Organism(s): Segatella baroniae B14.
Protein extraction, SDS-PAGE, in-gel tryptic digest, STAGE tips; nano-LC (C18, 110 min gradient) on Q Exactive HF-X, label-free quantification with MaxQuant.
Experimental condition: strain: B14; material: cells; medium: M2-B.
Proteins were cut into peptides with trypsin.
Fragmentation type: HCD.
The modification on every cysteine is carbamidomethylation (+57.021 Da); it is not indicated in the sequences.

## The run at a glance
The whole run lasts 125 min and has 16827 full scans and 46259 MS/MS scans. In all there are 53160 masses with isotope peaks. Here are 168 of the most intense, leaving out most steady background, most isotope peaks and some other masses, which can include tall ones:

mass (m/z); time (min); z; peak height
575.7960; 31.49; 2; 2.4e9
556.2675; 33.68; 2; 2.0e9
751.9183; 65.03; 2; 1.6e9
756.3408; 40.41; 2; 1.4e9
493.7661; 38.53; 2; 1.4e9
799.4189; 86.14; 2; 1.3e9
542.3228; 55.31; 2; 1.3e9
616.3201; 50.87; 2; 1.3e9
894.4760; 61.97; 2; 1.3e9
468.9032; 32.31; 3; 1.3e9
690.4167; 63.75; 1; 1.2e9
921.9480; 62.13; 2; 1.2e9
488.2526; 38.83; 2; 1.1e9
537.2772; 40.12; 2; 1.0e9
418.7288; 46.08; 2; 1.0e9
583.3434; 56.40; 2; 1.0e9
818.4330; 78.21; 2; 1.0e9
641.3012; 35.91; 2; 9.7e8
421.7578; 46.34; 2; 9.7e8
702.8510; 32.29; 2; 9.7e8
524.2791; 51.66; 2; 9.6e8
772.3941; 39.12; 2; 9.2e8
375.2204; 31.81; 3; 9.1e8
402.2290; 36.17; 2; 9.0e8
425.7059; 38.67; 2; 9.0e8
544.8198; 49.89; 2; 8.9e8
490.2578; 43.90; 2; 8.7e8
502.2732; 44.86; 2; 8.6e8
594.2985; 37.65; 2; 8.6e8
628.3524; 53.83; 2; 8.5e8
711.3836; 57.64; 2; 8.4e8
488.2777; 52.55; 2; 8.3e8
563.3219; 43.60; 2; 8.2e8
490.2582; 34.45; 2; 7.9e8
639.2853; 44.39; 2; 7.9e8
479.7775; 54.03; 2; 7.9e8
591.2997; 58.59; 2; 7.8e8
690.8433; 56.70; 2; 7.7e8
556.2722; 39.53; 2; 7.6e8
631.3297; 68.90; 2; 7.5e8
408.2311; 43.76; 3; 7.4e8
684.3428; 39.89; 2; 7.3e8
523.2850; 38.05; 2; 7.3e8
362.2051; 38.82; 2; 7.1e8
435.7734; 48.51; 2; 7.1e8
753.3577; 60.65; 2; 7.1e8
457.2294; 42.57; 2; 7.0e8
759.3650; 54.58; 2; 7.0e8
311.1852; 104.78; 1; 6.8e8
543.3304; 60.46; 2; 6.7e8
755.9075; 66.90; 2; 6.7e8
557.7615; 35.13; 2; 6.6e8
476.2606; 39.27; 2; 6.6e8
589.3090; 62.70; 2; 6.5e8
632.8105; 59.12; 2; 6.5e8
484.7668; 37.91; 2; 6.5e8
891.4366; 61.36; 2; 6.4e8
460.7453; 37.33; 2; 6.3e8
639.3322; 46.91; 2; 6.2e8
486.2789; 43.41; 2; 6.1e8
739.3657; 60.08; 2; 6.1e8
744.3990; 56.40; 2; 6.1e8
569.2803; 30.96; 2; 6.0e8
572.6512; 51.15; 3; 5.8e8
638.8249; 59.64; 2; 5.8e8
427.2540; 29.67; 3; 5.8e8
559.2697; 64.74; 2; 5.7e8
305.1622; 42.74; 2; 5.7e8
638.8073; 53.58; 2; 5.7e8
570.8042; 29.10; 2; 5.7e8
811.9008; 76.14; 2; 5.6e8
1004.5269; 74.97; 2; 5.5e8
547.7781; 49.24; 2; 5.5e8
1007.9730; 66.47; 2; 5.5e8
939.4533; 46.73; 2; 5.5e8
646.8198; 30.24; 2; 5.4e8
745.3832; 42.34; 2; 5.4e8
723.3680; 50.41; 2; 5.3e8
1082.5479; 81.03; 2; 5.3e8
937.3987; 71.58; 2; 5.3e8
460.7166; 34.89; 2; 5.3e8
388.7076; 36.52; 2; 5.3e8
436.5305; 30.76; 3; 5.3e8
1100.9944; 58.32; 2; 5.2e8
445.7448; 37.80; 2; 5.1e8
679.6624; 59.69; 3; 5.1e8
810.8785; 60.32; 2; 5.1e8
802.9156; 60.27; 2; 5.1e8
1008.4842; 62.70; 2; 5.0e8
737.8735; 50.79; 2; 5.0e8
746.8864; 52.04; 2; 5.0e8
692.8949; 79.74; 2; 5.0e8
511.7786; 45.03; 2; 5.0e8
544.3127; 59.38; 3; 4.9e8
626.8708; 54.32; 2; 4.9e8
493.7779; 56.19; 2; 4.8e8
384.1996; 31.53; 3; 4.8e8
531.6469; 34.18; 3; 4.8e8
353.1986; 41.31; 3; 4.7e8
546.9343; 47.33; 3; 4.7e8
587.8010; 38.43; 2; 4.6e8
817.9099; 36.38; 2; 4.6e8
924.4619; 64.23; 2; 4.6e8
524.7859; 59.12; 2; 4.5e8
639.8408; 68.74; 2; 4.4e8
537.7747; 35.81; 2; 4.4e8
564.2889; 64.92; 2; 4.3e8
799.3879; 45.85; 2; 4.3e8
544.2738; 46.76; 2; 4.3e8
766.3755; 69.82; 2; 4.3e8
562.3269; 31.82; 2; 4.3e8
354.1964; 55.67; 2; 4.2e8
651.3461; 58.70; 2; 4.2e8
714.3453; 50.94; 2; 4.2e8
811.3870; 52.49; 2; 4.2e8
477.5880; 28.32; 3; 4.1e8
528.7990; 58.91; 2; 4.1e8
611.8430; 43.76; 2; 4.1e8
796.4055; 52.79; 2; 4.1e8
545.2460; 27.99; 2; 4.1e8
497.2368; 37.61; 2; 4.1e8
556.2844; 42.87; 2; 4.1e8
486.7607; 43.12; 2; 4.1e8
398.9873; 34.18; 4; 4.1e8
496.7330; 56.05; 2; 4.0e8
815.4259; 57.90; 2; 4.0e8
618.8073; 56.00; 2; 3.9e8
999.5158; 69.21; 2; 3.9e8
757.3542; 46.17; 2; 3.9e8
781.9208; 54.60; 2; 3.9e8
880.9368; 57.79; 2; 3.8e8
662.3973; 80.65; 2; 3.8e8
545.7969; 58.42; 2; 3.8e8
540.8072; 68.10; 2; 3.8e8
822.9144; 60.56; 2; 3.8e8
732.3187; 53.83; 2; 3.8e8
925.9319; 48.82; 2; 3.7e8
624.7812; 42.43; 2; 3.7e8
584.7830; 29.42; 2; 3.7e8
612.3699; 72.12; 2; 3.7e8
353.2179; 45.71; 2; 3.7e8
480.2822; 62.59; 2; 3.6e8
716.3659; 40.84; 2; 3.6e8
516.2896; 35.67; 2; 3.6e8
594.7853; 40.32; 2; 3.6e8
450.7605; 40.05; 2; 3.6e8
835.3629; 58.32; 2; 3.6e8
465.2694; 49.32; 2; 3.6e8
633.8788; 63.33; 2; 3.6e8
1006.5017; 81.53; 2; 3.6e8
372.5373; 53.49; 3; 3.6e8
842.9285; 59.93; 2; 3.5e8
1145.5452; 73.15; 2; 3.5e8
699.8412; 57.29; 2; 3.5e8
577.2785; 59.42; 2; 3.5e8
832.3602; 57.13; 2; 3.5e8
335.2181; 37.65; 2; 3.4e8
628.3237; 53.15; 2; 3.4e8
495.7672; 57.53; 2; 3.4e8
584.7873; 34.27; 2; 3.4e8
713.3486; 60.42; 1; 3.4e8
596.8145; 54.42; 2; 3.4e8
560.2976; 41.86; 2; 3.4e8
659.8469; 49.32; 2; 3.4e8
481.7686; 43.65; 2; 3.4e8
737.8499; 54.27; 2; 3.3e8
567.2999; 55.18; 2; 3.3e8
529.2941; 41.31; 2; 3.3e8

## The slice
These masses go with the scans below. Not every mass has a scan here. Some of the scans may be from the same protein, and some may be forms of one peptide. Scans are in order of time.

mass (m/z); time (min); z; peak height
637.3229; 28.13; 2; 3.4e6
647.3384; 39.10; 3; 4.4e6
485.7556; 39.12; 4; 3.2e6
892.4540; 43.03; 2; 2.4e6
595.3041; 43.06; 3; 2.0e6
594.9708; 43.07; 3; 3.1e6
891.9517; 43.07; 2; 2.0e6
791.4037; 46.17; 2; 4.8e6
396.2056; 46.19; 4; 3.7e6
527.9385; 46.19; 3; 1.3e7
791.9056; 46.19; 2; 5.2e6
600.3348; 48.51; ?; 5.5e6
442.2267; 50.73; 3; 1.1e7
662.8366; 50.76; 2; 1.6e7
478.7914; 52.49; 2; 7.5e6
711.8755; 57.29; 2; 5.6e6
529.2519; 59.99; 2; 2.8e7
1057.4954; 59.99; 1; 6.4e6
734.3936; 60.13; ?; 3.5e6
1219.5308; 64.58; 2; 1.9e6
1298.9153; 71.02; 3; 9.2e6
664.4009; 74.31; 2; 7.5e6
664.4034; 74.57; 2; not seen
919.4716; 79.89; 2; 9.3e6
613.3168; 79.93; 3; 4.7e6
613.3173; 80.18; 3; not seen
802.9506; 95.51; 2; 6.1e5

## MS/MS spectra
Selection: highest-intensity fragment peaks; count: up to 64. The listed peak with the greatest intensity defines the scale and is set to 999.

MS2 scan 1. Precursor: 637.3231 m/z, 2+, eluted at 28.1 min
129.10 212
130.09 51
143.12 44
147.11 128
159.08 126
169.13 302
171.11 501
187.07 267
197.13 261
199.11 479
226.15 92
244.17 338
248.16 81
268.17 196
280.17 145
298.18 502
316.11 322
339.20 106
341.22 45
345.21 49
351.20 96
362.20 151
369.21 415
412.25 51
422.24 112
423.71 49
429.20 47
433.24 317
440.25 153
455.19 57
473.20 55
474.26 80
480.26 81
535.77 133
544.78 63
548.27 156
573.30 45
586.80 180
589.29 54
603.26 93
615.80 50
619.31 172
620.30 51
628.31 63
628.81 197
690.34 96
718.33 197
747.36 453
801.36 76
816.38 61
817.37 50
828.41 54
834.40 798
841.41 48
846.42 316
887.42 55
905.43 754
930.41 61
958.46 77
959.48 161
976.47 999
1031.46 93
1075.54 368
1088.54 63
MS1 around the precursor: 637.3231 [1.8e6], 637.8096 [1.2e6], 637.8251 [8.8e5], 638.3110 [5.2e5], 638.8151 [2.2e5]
Matched peaks:
129.10: y1-H2O+
130.09: y1-NH3+
147.11: y1+
159.08: int. AS
169.13: int. PV-CO
171.11: a2+
197.13: int. PV
199.11: b2+
248.16: y2+
268.17: int. PVA
280.17: b3-H2O+
298.18: b3+
339.20: int. PVAA
341.22: a4+
351.20: b4-H2O+
362.20: y3+
369.21: b4+
412.25: a5+
422.24: b5-H2O+
433.24: y4+
440.25: b5+
548.27: y5+
586.80: y13++
619.31: y6+
628.31: parent-H2O++
628.81: parent-NH3++
690.34: y7+
747.36: y8+
816.38: y9-H2O+
817.37: y9-NH3+
834.40: y9+
841.41: b10+
887.42: y10-H2O+
905.43: y10+
958.46: y11-H2O+
976.47: y11+
1075.54: y12+
Candidate sequences:
1. TPVAASGAADANTK [0.99]
Probable co-eluting peptide: GEEIKEDETPK (2+, m/z 637.81): b2+ 187.07, y2+ 244.17, b3+ 316.11, y3+ 345.21, b4+ 429.20, y4+ 474.26, y5+ 589.29, y6+ 718.33, b7+ 801.36, y7+ 846.42, y9+ 1088.54

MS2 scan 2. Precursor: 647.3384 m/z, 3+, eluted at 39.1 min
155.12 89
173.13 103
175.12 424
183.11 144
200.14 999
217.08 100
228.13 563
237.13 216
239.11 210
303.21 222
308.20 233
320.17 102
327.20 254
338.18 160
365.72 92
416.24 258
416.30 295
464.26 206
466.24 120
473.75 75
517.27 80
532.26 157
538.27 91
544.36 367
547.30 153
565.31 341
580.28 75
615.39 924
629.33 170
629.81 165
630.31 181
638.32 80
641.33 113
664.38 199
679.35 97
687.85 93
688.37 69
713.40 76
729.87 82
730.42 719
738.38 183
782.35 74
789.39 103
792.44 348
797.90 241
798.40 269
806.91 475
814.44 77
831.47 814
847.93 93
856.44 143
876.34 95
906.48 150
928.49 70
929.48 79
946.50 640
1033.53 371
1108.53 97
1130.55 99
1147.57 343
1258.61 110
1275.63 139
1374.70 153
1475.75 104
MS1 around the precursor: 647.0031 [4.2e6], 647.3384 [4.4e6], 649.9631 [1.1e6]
Matched peaks:
175.12: y1+
200.14: a2+
217.08: int. DT
228.13: b2+
237.13: int. VH
239.11: int. HT
303.21: y2+
308.20: y5++
320.17: int. VHT-H2O
327.20: b3+
338.18: int. VHT
365.72: y6++
416.24: y7++
416.30: y3+
464.26: b4+
466.24: int. HTVQ
473.75: y8++
517.27: y9++
538.27: y14+++
544.36: y4+
547.30: b5-H2O+
565.31: b5+
615.39: y5+
629.81: y11-NH3++
630.31: y11-NH3++ iso1
638.32: y11++
641.33: parent-NH3+++
664.38: b6+
687.85: y12++
730.42: y6+
738.38: y13++
792.44: b7+
797.90: y14-H2O++
798.40: y14-NH3++
806.91: y14++
814.44: y7-NH3+
831.47: y7+
847.93: y15-NH3++
856.44: y15++
906.48: b8+
928.49: y8-H2O+
929.48: y8-NH3+
946.50: y8+
1033.53: y9+
1108.53: b10+
1130.55: y10-NH3+
1147.57: y10+
1258.61: y11-NH3+
1275.63: y11+
1374.70: y12+
1475.75: y13+
Candidate sequences:
1. NLVHTVQNSDTDAQIKR with an M+1 precursor [0.99]

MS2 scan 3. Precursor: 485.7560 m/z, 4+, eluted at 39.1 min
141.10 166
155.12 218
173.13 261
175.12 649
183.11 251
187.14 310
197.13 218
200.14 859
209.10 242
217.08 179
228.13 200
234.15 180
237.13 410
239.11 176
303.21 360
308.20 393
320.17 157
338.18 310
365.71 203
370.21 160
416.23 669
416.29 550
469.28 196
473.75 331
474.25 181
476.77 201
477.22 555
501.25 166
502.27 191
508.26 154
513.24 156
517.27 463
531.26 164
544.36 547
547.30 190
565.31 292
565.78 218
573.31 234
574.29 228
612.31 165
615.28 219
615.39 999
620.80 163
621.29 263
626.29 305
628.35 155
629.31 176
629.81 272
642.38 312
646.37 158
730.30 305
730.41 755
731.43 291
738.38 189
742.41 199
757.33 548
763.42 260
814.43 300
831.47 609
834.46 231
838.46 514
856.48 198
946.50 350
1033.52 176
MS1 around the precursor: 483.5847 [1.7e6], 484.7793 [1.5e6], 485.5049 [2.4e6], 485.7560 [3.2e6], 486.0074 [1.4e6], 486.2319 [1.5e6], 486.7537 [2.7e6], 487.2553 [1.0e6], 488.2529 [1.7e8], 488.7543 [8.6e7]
Matched peaks:
175.12: y1+
200.14: a2+
217.08: int. DT
228.13: b2+
237.13: int. VH
239.11: int. HT
303.21: y2+
308.20: y5++
320.17: int. VHT-H2O
338.18: int. VHT
365.71: y6++
416.23: y7++
416.29: y3+
473.75: y8++
508.26: y9-H2O++
517.27: y9++
544.36: y4+
547.30: b5-H2O+
565.31: b5+
565.78: y10-NH3++
574.29: y10++
629.31: y11-H2O++
629.81: y11-NH3++
646.37: b6-H2O+
738.38: y13++
814.43: y7-NH3+
831.47: y7+
946.50: y8+
1033.52: y9+
Candidate sequences:
1. NLVHTVQNSDTDAQIKR with an M+1 precursor [0.99]

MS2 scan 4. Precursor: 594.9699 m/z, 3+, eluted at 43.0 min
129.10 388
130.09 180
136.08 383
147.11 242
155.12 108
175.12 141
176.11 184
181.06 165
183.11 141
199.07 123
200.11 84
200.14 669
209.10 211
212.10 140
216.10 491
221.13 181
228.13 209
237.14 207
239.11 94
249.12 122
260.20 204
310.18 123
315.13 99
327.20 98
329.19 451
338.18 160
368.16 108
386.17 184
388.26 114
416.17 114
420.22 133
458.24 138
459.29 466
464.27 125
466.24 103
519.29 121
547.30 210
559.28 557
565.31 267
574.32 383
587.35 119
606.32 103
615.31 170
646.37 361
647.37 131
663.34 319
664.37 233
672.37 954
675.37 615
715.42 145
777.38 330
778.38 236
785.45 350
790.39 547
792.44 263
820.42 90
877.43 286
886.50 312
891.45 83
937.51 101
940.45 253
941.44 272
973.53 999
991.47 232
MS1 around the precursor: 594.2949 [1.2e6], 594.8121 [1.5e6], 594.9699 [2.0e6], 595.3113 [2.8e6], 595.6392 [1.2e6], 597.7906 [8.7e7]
Matched peaks:
129.10: y1-H2O+
130.09: y1-NH3+
147.11: y1+
200.14: a2+
228.13: b2+
260.20: y2+
310.18: b3-NH3+
315.13: int. DAQ
327.20: b3+
338.18: y6++
388.26: y3+
416.17: int. TDAQ
459.29: y4+
466.24: int. HTVQ
547.30: b5-H2O+
565.31: b5+
574.32: y5+
646.37: b6-H2O+
664.37: b6+
675.37: y6+
790.39: y7+
792.44: b7+
877.43: y8+
991.47: y9+
Candidate sequences:
1. NLVHTVQNSDTDAQIK [0.99]
Probable co-eluting peptide: FTYNGSVSASR (2+, m/z 594.78): y1+ 175.12, b2+ 249.12, y4+ 420.22, y5+ 519.29, y6+ 606.32, y7+ 663.34, y8+ 777.38, y9+ 940.45

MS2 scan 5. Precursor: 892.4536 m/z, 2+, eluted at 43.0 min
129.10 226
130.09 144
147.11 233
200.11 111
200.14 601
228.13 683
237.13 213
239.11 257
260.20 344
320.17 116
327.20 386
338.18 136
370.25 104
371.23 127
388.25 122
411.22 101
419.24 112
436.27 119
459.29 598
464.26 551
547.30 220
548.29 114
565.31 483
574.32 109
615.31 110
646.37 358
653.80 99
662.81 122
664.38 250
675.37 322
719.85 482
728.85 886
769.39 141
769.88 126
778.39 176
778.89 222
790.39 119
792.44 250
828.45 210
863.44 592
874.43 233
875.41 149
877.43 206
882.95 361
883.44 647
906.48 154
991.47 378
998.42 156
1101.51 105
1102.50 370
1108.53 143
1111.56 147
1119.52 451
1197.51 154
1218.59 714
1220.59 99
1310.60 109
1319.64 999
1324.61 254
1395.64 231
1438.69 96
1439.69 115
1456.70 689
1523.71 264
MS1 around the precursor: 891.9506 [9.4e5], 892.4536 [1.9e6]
Matched peaks:
129.10: y1-H2O+
130.09: y1-NH3+
147.11: y1+
200.14: a2+
228.13: b2+
237.13: int. VH
239.11: int. HT
260.20: y2+
320.17: int. VHT-H2O
327.20: b3+
338.18: int. VHT
370.25: y3-H2O+
371.23: y3-NH3+
388.25: y3+
436.27: a4+
459.29: y4+
464.26: b4+
547.30: b5-H2O+
565.31: b5+
574.32: y5+
646.37: b6-H2O+
653.80: b12-H2O++
662.81: b12++
664.38: b6+
675.37: y6+
719.85: y13-H2O++
728.85: y13++
769.39: y14-H2O++
769.88: y14-NH3++
778.39: y14++
778.89: y14++ iso1
790.39: y7+
792.44: b7+
877.43: y8+
882.95: parent-H2O++
883.44: parent-NH3++
906.48: b8+
991.47: y9+
1101.51: y10-H2O+
1102.50: y10-NH3+
1108.53: b10+
1119.52: y10+
1218.59: y11+
1319.64: y12+
1324.61: b12+
1395.64: b13+
1438.69: y13-H2O+
1439.69: y13-H2O+ iso1
1456.70: y13+
1523.71: b14+
Candidate sequences:
1. NLVHTVQNSDTDAQIK with an M+1 precursor [0.99]

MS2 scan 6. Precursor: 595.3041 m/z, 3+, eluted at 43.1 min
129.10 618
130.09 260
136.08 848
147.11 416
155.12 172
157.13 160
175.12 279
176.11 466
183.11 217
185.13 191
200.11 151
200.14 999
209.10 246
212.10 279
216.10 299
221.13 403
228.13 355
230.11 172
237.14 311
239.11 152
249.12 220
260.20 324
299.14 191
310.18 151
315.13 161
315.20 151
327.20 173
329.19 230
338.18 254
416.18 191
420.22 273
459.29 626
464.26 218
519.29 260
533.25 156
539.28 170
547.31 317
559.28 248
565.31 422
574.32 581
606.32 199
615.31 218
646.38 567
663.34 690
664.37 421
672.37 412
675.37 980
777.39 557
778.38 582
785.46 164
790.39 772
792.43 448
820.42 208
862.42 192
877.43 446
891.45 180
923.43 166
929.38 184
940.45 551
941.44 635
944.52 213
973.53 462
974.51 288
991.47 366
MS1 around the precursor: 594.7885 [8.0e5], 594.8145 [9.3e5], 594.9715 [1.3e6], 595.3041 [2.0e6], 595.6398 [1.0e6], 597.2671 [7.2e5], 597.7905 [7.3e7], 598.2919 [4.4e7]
Matched peaks:
129.10: y1-H2O+
130.09: y1-NH3+
147.11: y1+
200.14: a2+
228.13: b2+
237.14: int. VH
239.11: int. HT
260.20: y2+
310.18: b3-NH3+
315.13: int. DAQ
327.20: b3+
338.18: int. VHT
416.18: int. TDAQ
459.29: y4+
464.26: b4+
565.31: b5+
574.32: y5+
675.37: y6+
790.39: y7+
792.43: b7+
877.43: y8+
991.47: y9+
Candidate sequences:
1. NLVHTVQNSDTDAQIK with an M+1 precursor [0.99]

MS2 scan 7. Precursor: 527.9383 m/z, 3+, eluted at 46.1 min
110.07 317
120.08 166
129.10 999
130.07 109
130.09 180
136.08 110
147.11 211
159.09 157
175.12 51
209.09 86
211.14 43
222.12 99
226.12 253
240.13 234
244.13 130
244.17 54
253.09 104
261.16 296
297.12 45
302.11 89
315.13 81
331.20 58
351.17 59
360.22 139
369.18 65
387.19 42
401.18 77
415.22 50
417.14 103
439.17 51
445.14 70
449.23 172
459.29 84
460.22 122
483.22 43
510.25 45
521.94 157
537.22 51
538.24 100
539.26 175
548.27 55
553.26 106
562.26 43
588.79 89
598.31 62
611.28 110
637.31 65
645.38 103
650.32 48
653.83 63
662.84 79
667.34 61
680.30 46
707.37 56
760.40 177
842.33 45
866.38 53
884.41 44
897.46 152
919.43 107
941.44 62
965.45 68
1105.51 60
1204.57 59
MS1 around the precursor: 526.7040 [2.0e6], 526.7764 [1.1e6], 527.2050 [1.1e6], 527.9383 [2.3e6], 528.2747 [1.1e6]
Matched peaks:
110.07: imm H
129.10: y1-H2O+
130.09: y1-NH3+
147.11: y1+
159.09: imm W
240.13: b2-H2O+
244.13: y2-NH3+
253.09: int. HD
261.16: y2+
297.12: int. ENA-H2O
302.11: int. DW
315.13: int. ENA
360.22: y3+
369.18: b3-H2O+
387.19: b3+
401.18: int. DWV
439.17: int. HDW
449.23: y7++
459.29: y4+
460.22: b8-H2O++
483.22: b4-H2O+
521.94: parent-H2O+++
538.24: int. HDWV
553.26: b9-H2O++
562.26: b9++
598.31: y10++
645.38: y5+
653.83: y11-H2O++
662.84: y11++
667.34: b6-H2O+
760.40: y6+
897.46: y7+
919.43: b8-H2O+
1105.51: b9-H2O+
1204.57: b10-H2O+
Candidate sequences:
1. EKENAIHDWVVNK [0.99]

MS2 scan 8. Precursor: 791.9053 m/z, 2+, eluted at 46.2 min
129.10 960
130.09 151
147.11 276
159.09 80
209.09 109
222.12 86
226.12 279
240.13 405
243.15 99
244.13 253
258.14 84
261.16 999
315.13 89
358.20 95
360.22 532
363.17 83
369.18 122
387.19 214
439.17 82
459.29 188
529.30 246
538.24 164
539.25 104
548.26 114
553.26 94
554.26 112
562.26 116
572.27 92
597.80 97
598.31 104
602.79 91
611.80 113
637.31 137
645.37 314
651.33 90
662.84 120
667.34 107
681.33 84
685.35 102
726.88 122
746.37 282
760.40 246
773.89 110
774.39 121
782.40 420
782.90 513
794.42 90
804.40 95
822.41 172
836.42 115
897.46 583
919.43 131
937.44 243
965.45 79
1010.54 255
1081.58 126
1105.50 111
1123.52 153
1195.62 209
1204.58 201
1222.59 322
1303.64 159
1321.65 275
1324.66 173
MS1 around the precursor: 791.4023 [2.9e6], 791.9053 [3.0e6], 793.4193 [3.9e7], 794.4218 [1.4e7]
Matched peaks:
129.10: y1-H2O+
130.09: y1-NH3+
147.11: y1+
159.09: imm W
240.13: b2-H2O+
243.15: y2-H2O+
244.13: y2-NH3+
258.14: b2+
261.16: y2+
315.13: int. ENA
360.22: y3+
369.18: b3-H2O+
387.19: b3+
439.17: int. HDW
459.29: y4+
538.24: int. HDWV
553.26: b9-H2O++
554.26: b5-H2O+
562.26: b9++
572.27: b5+
602.79: b10-H2O++
611.80: b10++
645.37: y5+
662.84: y11++
667.34: b6-H2O+
685.35: b6+
726.88: y12++
760.40: y6+
782.40: parent-H2O++
782.90: parent-NH3++
794.42: a7+
804.40: b7-H2O+
822.41: b7+
897.46: y7+
919.43: b8-H2O+
937.44: b8+
1010.54: y8+
1081.58: y9+
1105.50: b9-H2O+
1123.52: b9+
1195.62: y10+
1204.58: b10-H2O+
1222.59: b10+
1303.64: b11-H2O+
1321.65: b11+
1324.66: y11+
Candidate sequences:
1. EKENAIHDWVVNK with an M+1 precursor [0.99]

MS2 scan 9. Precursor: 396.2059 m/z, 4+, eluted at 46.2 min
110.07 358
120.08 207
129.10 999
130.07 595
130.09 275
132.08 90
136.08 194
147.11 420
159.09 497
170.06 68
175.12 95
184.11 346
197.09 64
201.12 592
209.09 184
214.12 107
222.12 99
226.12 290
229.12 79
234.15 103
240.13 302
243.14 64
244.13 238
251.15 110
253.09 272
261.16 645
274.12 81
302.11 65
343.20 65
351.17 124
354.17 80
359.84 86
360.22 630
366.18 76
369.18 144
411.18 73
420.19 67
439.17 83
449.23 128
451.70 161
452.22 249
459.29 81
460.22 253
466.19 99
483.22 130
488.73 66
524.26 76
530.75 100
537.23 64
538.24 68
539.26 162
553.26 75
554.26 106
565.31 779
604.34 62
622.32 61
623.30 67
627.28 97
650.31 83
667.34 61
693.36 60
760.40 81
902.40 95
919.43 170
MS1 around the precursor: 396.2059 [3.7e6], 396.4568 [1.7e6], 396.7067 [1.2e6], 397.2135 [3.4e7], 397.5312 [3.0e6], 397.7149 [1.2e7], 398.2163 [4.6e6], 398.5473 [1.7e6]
Same neutral mass as scan 7, at another charge and at about the same time. Recurring here: that scan's y1+, y2+, y3+, y4+, y6+ and y7++.
Matched peaks:
110.07: imm H
129.10: y1-H2O+
130.09: y1-NH3+
147.11: y1+
159.09: imm W
240.13: b2-H2O+
243.14: y2-H2O+
244.13: y2-NH3+
261.16: y2+
343.20: y3-NH3+
360.22: y3+
366.18: int. IHD
369.18: b3-H2O+
449.23: y7++
459.29: y4+
460.22: b8-H2O++
483.22: b4-H2O+
538.24: int. HDWV
553.26: b9-H2O++
554.26: b5-H2O+
667.34: b6-H2O+
760.40: y6+
919.43: b8-H2O+
Candidate sequences:
1. EKENAIHDWVVNK [0.99]

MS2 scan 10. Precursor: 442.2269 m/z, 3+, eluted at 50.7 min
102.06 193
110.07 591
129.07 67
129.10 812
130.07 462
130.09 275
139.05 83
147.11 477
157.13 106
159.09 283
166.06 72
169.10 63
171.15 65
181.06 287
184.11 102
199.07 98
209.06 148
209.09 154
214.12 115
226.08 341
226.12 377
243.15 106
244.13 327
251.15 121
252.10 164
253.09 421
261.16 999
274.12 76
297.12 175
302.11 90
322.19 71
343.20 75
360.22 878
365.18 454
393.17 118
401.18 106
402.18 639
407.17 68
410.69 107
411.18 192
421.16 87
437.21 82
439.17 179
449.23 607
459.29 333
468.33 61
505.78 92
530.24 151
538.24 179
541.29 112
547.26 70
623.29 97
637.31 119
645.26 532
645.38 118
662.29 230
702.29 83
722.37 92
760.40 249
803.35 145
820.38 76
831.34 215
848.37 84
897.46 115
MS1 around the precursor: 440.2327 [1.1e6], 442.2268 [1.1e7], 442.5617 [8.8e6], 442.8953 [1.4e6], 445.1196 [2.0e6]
Relative to scan 7, this peptide measures about 257.13 Da lighter. The peaks in common include scan 7's y1+, y2+, y3+, y4+, y5+, y6+, y7+ and y7++.
Matched peaks:
102.06: a1+
110.07: imm H
129.10: y1-H2O+
130.09: y1-NH3+
147.11: y1+
159.09: imm W
214.12: int. VN
226.08: b2-H2O+
243.15: y2-H2O+
244.13: y2-NH3+
251.15: int. IH
253.09: int. HD
261.16: y2+
274.12: int. DW-CO
297.12: b3-H2O+
302.11: int. DW
322.19: int. AIH
343.20: y3-NH3+
360.22: y3+
401.18: int. DWV
437.21: int. AIHD
439.17: int. HDW
449.23: y7++
459.29: y4+
505.78: y8++
538.24: int. HDWV
541.29: y9++
547.26: b5-H2O+
645.38: y5+
662.29: b6-H2O+
760.40: y6+
848.37: b7-H2O+
897.46: y7+
Candidate sequences:
1. ENAIHDWVVNK [0.99]

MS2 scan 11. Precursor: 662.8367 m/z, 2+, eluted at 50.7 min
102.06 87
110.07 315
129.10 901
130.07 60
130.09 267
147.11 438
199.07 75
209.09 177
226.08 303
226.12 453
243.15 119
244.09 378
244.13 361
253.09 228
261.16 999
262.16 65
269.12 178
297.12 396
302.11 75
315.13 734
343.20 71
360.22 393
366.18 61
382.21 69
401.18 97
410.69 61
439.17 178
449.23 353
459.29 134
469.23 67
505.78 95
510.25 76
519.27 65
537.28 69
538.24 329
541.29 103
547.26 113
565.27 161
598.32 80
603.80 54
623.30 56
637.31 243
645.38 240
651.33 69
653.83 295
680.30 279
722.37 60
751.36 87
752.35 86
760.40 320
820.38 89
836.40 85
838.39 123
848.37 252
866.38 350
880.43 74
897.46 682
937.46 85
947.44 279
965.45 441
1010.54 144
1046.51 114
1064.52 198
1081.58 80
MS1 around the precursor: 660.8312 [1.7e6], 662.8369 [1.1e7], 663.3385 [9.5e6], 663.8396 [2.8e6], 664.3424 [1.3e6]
Same neutral mass as scan 10, at another charge and at about the same time. Shared peaks include scan 10's y3+, y4+, y5+, y6+, y7+, y7++, y8++ and y9++.
Matched peaks:
102.06: a1+
110.07: imm H
129.10: y1-H2O+
130.09: y1-NH3+
147.11: y1+
226.08: b2-H2O+
243.15: y2-H2O+
244.09: b2+
244.13: y2-NH3+
253.09: int. HD
261.16: y2+
297.12: b3-H2O+
302.11: int. DW
315.13: b3+
343.20: y3-NH3+
360.22: y3+
366.18: int. IHD
401.18: int. DWV
439.17: int. HDW
449.23: y7++
459.29: y4+
505.78: y8++
537.28: a5+
538.24: int. HDWV
541.29: y9++
547.26: b5-H2O+
565.27: b5+
598.32: y10++
645.38: y5+
653.83: parent-H2O++
680.30: b6+
760.40: y6+
838.39: a7+
848.37: b7-H2O+
866.38: b7+
880.43: y7-NH3+
897.46: y7+
937.46: a8+
947.44: b8-H2O+
965.45: b8+
1010.54: y8+
1046.51: b9-H2O+
1064.52: b9+
1081.58: y9+
Candidate sequences:
1. ENAIHDWVVNK [0.99]

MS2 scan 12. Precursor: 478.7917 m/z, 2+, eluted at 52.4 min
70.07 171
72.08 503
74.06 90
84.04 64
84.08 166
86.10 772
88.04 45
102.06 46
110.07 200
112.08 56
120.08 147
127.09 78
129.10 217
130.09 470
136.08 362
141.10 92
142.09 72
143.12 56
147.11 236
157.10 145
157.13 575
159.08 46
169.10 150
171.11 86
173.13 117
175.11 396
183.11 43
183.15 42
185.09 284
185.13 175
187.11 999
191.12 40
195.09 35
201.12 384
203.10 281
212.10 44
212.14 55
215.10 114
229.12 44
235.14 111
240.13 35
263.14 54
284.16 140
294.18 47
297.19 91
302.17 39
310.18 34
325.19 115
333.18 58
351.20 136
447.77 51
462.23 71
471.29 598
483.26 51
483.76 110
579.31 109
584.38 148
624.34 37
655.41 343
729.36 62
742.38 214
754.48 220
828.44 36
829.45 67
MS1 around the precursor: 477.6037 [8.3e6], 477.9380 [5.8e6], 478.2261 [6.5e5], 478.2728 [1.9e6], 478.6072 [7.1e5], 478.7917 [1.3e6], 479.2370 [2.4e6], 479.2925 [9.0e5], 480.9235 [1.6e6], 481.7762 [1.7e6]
Matched peaks:
70.07: imm P
72.08: imm V
74.06: a1+
84.08: imm K-NH3
86.10: imm L/I
129.10: y1-H2O+
130.09: y1-NH3+
143.12: int. VA-CO
147.11: y1+
157.13: int. AL-CO
171.11: int. VA
173.13: int. TV-CO
175.11: a2+
183.11: int. TV-H2O
185.09: b2-H2O+
185.13: int. AL
201.12: int. TV
203.10: b2+
212.10: int. PGG
284.16: b3-H2O+
302.17: b3+
325.19: int. LPGG
471.29: y5+
584.38: y6+
655.41: y7+
754.48: y8+
Candidate sequences:
1. TTVALPGGIK [0.99]

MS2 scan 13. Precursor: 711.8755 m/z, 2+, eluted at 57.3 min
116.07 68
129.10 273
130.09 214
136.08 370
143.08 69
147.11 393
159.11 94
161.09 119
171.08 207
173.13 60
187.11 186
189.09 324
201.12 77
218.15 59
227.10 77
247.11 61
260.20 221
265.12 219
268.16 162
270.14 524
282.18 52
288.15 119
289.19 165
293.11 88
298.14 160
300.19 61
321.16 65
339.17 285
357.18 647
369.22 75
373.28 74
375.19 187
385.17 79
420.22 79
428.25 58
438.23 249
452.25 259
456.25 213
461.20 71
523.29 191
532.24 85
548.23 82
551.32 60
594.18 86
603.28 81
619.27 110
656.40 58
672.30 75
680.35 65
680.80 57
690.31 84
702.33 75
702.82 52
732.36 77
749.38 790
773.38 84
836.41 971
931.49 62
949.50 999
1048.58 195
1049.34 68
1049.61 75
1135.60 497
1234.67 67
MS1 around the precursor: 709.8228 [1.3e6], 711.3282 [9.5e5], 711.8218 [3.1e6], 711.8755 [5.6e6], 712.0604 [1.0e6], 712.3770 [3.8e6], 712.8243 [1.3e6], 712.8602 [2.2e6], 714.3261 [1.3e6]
Matched peaks:
129.10: y1-H2O+
130.09: y1-NH3+
136.08: imm Y
143.08: int. AA
147.11: y1+
159.11: int. VS-CO
161.09: a2+
171.08: b2-H2O+
187.11: int. VS
189.09: b2+
201.12: y2-NH3+
218.15: y2+
227.10: int. PE
270.14: b3-H2O+
282.18: int. SVL-H2O
288.15: b3+
289.19: y3+
298.14: int. PEA
300.19: int. SVL
357.18: b4-H2O+
375.19: b4+
385.17: int. SPEA
452.25: y4+
456.25: b5-H2O+
461.20: int. PEAY
523.29: y5+
532.24: int. PEAYA
603.28: int. PEAYAA
732.36: y7-NH3+
749.38: y7+
836.41: y8+
931.49: y9-H2O+
949.50: y9+
1048.58: y10+
1135.60: y11+
1234.67: y12+
Candidate sequences:
1. STVSVLSPEAYAAK [0.99]

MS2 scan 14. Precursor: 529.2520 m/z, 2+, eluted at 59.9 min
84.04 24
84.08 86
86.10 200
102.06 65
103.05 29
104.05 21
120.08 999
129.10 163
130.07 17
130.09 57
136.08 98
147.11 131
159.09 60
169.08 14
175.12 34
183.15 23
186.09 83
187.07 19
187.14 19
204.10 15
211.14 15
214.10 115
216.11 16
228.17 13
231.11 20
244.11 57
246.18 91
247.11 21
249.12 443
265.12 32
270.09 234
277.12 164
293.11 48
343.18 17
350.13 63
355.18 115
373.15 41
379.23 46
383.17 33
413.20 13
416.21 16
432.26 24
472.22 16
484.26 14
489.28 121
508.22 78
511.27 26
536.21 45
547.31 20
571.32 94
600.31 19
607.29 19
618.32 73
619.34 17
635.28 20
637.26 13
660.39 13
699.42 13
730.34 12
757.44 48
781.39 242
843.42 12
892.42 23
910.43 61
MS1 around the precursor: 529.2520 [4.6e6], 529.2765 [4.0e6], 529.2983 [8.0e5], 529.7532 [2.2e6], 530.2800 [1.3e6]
Matched peaks:
84.04: imm E-H2O
84.08: imm K-NH3
102.06: imm E
120.08: imm F
129.10: y1-H2O+
130.09: y1-NH3+
136.08: imm Y
147.11: y1+
159.09: imm W
187.07: int. EG
216.11: int. GW-CO
228.17: y2-H2O+
244.11: int. GW
246.18: y2+
249.12: a2+
265.12: int. EY-CO
277.12: b2+
293.11: int. EY
343.18: int. GWV
350.13: int. YEG
373.15: int. EGW
432.26: y3+
472.22: int. EGWV
489.28: y4+
536.21: int. YEGW
600.31: y5-H2O+
618.32: y5+
781.39: y6+
892.42: y7-H2O+
910.43: y7+
Candidate sequences:
1. FEYEGWVK [0.99]

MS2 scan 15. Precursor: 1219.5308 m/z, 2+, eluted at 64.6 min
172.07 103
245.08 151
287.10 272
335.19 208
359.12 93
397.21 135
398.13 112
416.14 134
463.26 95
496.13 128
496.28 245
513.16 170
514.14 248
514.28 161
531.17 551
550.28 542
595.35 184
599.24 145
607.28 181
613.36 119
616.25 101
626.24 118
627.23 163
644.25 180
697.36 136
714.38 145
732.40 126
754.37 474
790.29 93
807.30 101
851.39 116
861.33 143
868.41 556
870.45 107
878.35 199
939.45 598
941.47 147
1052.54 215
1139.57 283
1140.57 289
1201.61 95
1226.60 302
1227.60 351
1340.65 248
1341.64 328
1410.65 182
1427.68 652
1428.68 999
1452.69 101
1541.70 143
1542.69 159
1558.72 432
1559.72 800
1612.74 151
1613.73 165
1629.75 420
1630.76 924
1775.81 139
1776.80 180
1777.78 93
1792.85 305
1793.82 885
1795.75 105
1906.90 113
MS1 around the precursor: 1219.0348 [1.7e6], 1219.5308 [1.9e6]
Matched peaks: nothing assigned
Candidate sequences: no peptide assigned

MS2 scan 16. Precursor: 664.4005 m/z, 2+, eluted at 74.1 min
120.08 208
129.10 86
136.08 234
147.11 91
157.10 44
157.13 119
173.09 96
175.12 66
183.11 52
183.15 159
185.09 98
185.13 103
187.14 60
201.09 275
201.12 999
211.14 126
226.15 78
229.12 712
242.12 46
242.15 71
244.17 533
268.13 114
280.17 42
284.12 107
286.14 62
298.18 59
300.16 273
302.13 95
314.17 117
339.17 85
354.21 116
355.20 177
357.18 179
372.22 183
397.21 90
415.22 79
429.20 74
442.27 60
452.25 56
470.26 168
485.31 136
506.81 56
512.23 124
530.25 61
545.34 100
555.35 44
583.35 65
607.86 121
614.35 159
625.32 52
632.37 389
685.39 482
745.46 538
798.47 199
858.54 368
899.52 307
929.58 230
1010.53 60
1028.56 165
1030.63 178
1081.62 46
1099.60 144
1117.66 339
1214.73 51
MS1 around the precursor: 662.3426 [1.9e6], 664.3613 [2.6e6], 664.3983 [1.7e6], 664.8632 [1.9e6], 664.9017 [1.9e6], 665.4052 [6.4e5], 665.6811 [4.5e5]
Matched peaks:
175.12: y1+
183.15: a2+
211.14: b2+
268.13: int. PST-H2O
280.17: b3-H2O+
286.14: int. PST
298.18: b3+
357.18: int. PSTA
442.27: a5+
452.25: b5-H2O+
470.26: b5+
506.81: y10-H2O++
545.34: y5+
555.35: a6+
583.35: b6+
607.86: y12++
632.37: y6+
745.46: y7+
858.54: y8+
929.58: y9+
1030.63: y10+
1117.66: y11+
Candidate sequences:
1. LPSTAILSSIVAR [0.99]
Probable co-eluting peptide: DLAETIAELQPK (2+, m/z 664.36): y1+ 147.11, b2+ 229.12, y2+ 244.17, b3+ 300.16, y3+ 372.22, b4+ 429.20, y4+ 485.31, b5+ 530.25, y5+ 614.35, y6+ 685.39, y7+ 798.47, y8+ 899.52, y9+ 1028.56, y10+ 1099.60

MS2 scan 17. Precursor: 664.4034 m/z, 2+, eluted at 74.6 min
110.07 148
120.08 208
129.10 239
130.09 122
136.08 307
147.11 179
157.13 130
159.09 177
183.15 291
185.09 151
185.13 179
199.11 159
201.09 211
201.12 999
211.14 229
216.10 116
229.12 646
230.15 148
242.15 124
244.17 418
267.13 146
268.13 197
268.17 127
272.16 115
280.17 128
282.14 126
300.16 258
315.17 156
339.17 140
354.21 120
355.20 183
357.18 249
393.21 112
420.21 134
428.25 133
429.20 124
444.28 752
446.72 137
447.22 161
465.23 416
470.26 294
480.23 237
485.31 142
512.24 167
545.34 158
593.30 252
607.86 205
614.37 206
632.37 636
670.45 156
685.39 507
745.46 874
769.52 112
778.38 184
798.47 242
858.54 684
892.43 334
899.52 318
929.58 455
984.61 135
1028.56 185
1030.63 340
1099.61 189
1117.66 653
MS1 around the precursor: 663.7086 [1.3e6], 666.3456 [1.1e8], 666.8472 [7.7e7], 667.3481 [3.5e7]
The same precursor as scan 16 and at about the same time. Shared peaks include scan 16's y5+, y6+, y7+, y8+, y9+, y10+, y11+ and y12++.
Matched peaks:
183.15: a2+
211.14: b2+
280.17: b3-H2O+
357.18: int. PSTA
470.26: b5+
545.34: y5+
607.86: y12++
632.37: y6+
745.46: y7+
858.54: y8+
929.58: y9+
1030.63: y10+
1117.66: y11+
Candidate sequences:
1. LPSTAILSSIVAR [0.99]
Probable co-eluting peptide: DLAETIAELQPK (2+, m/z 664.36): y1+ 147.11, b2+ 229.12, y2+ 244.17, b3+ 300.16, y4+ 485.31, y6+ 685.39, y7+ 798.47, y8+ 899.52, y9+ 1028.56

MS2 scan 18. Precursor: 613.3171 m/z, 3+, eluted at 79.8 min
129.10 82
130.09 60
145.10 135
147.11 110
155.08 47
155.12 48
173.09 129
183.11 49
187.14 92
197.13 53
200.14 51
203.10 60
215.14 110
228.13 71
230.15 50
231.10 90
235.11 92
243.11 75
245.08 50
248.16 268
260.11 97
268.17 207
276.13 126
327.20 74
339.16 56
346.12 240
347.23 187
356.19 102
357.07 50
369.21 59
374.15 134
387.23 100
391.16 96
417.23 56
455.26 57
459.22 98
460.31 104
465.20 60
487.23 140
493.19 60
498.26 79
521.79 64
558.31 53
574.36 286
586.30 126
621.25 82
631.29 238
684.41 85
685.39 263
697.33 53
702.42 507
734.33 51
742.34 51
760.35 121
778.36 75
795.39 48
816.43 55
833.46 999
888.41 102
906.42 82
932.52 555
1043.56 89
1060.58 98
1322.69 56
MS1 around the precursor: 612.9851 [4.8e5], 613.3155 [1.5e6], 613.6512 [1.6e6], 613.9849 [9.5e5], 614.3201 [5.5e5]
Matched peaks:
129.10: y1-H2O+
130.09: y1-NH3+
145.10: a2+
147.11: y1+
155.08: b2-H2O+
173.09: b2+
187.14: int. TI-CO
197.13: int. TI-H2O
200.14: int. QV-CO
203.10: int. TE-CO
215.14: int. TI
228.13: int. QV
230.15: y2-H2O+
231.10: int. TE
243.11: int. QN
245.08: int. ED
248.16: y2+
260.11: int. MQ
268.17: b3-H2O+
276.13: int. FQ
327.20: int. NLV
346.12: int. TED
347.23: y3+
356.19: int. QNL
369.21: b4-H2O+
374.15: int. MQN
387.23: b4+
391.16: int. DFQ
417.23: y7++
455.26: int. QNLV
460.31: y4+
487.23: int. QVMQ
493.19: int. TEDF
498.26: b5-H2O+
521.79: y9-H2O++
574.36: y5+
631.29: b6+
684.41: y6-H2O+
685.39: y6-NH3+
702.42: y6+
760.35: b7-H2O+
778.36: b7+
816.43: y7-NH3+
833.46: y7+
888.41: b8-H2O+
906.42: b8+
932.52: y8+
1043.56: y9-NH3+
1060.58: y9+
1322.69: y11+
Candidate sequences:
1. ATITEDFQVMQNLVTK [0.99]

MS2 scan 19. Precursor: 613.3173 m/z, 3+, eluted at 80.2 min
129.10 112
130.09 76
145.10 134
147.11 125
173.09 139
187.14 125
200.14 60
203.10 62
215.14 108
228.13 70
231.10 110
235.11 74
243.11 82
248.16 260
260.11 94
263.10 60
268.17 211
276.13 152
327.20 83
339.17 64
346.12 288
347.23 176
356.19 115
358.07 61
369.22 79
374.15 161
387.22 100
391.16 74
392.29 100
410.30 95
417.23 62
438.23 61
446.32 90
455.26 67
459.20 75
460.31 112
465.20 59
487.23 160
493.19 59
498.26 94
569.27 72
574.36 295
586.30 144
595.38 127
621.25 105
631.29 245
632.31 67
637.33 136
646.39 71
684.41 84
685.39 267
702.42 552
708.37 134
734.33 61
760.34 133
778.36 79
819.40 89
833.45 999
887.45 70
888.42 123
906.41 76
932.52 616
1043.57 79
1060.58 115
The same precursor as scan 18 and at about the same time. Shared peaks include scan 18's y3+, y4+, y5+, y6+, y7+, y7++, y8+ and y9+.
Matched peaks:
129.10: y1-H2O+
130.09: y1-NH3+
145.10: a2+
147.11: y1+
173.09: b2+
187.14: int. TI-CO
200.14: int. QV-CO
203.10: int. TE-CO
215.14: int. TI
228.13: int. QV
231.10: int. TE
235.11: int. DF-CO
243.11: int. QN
248.16: y2+
260.11: int. MQ
263.10: int. DF
268.17: b3-H2O+
276.13: int. FQ
327.20: int. NLV
346.12: int. TED
347.23: y3+
356.19: int. QNL
369.22: b4-H2O+
374.15: int. MQN
387.22: b4+
391.16: int. DFQ
417.23: y7++
455.26: int. QNLV
460.31: y4+
487.23: int. QVMQ
493.19: int. TEDF
498.26: b5-H2O+
574.36: y5+
631.29: b6+
684.41: y6-H2O+
685.39: y6-NH3+
702.42: y6+
760.34: b7-H2O+
778.36: b7+
833.45: y7+
906.41: b8+
932.52: y8+
1060.58: y9+
Candidate sequences:
1. ATITEDFQVMQNLVTK [0.99]

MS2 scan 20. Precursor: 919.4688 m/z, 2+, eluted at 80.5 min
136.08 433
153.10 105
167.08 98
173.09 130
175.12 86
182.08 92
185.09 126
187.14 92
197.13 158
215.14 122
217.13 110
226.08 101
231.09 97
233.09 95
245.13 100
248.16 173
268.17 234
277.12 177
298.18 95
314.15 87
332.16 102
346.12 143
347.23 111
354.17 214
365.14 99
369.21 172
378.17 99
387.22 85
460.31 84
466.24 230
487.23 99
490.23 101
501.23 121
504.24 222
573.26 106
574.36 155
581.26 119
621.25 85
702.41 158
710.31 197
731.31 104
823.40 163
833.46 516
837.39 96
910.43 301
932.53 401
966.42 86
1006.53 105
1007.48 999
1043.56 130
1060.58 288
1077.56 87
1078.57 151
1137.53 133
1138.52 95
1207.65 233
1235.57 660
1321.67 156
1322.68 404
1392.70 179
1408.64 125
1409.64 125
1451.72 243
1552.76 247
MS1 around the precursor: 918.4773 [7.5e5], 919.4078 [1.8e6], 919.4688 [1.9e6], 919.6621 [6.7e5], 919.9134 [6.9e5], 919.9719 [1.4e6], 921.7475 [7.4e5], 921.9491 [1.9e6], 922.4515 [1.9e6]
Same neutral mass as scan 18, at another charge. Shared peaks include scan 18's y3+, y4+, y5+, y6+, y7+, y8+, y9+ and y11+.
Matched peaks:
173.09: b2+
248.16: y2+
268.17: b3-H2O+
346.12: int. TED
347.23: y3+
369.21: b4-H2O+
387.22: b4+
460.31: y4+
487.23: int. QVMQ
490.23: int. DFQV
574.36: y5+
702.41: y6+
833.46: y7+
932.53: y8+
1043.56: y9-NH3+
1060.58: y9+
1207.65: y10+
1322.68: y11+
1451.72: y12+
1552.76: y13+
Candidate sequences:
1. ATITEDFQVMQNLVTK [0.99]
Probable co-eluting peptide: EMTPNTTFYNQYVSNYLENEPMPSIEDQYR (4+, m/z 919.16): y1+ 175.12, y3+ 466.24, y5+ 710.31, y6+ 823.40, y7+ 910.43, y8+ 1007.48, y9+ 1138.52, y10+ 1235.57

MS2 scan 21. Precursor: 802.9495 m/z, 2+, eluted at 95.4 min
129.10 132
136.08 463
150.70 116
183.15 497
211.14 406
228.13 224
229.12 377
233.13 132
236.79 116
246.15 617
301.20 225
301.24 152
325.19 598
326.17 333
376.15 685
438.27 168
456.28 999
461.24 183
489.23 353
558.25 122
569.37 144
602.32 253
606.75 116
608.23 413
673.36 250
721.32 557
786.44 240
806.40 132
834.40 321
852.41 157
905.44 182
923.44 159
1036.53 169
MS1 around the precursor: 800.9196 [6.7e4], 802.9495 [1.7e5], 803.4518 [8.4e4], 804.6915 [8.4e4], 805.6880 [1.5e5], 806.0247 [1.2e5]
Matched peaks:
136.08: imm Y
228.13: y2-H2O+
229.12: y2-NH3+
246.15: y2+
325.19: int. PIN
376.15: int. PYD
438.27: y4-H2O+
456.28: y4+
461.24: b4+
489.23: int. PYDI
569.37: y5+
602.32: int. PYDII
673.36: int. PYDIIA
721.32: b6-H2O+
834.40: b7-H2O+
852.41: b7+
1036.53: b9+
Candidate sequences:
1. ISYPYDIIALPINL [0.90]

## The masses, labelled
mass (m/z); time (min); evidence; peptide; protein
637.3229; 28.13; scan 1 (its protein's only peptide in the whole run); TPVAASGAADANTK; Putative lipoprotein (D8DV17) (rests on one peptide)
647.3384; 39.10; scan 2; NLVHTVQNSDTDAQIKR with an M+1 precursor; Uncharacterized protein (D8DUI4)
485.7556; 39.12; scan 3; NLVHTVQNSDTDAQIKR with an M+1 precursor; Uncharacterized protein (D8DUI4)
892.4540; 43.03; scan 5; NLVHTVQNSDTDAQIK with an M+1 precursor; Uncharacterized protein (D8DUI4)
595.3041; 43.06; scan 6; NLVHTVQNSDTDAQIK with an M+1 precursor; Uncharacterized protein (D8DUI4)
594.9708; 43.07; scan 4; NLVHTVQNSDTDAQIK; Uncharacterized protein (D8DUI4)
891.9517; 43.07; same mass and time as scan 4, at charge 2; NLVHTVQNSDTDAQIK; Uncharacterized protein (D8DUI4)
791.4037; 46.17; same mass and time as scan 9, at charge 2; EKENAIHDWVVNK; Peptidyl-prolyl cis-trans isomerase family protein (D8DZV4)
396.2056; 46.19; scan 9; EKENAIHDWVVNK; Peptidyl-prolyl cis-trans isomerase family protein (D8DZV4)
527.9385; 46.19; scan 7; EKENAIHDWVVNK; Peptidyl-prolyl cis-trans isomerase family protein (D8DZV4)
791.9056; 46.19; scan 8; EKENAIHDWVVNK with an M+1 precursor; Peptidyl-prolyl cis-trans isomerase family protein (D8DZV4)
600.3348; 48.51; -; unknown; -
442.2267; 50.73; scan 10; ENAIHDWVVNK; Peptidyl-prolyl cis-trans isomerase family protein (D8DZV4)
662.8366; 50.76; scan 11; ENAIHDWVVNK; Peptidyl-prolyl cis-trans isomerase family protein (D8DZV4)
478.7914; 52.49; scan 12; TTVALPGGIK; Uncharacterized protein (D8DUI4)
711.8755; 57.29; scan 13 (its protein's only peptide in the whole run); STVSVLSPEAYAAK; rpmA (rests on one peptide)
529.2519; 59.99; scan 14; FEYEGWVK; Peptidyl-prolyl cis-trans isomerase family protein (D8DZV4)
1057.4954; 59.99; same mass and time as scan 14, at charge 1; FEYEGWVK; Peptidyl-prolyl cis-trans isomerase family protein (D8DZV4)
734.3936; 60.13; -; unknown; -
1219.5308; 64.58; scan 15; unknown; -
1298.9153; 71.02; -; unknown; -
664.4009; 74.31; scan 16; LPSTAILSSIVAR; Uncharacterized protein (D8DUI4)
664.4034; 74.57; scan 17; LPSTAILSSIVAR; Uncharacterized protein (D8DUI4)
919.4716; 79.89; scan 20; ATITEDFQVMQNLVTK; Peptidyl-prolyl cis-trans isomerase family protein (D8DZV4)
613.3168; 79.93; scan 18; ATITEDFQVMQNLVTK; Peptidyl-prolyl cis-trans isomerase family protein (D8DZV4)
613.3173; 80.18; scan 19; ATITEDFQVMQNLVTK; Peptidyl-prolyl cis-trans isomerase family protein (D8DZV4)
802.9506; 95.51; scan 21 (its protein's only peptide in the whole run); ISYPYDIIALPINL; Uncharacterized protein (D8DWX0) (rests on one peptide)

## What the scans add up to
- Scans 2, 3, 4, 5, 6, 12, 16 and 17: 4 peptides of Uncharacterized protein (PBR_0464, D8DUI4, Segatella baroniae). These scans cover residues 6-32 and 132-144 of its 164 residues.
- Scans 7, 8, 9, 10, 11, 14, 18, 19 and 20: 4 peptides of Peptidyl-prolyl cis-trans isomerase family protein (PBR_2815, D8DZV4, Segatella baroniae). These scans cover residues 433-448, 450-462 and 479-486 of its 486 residues.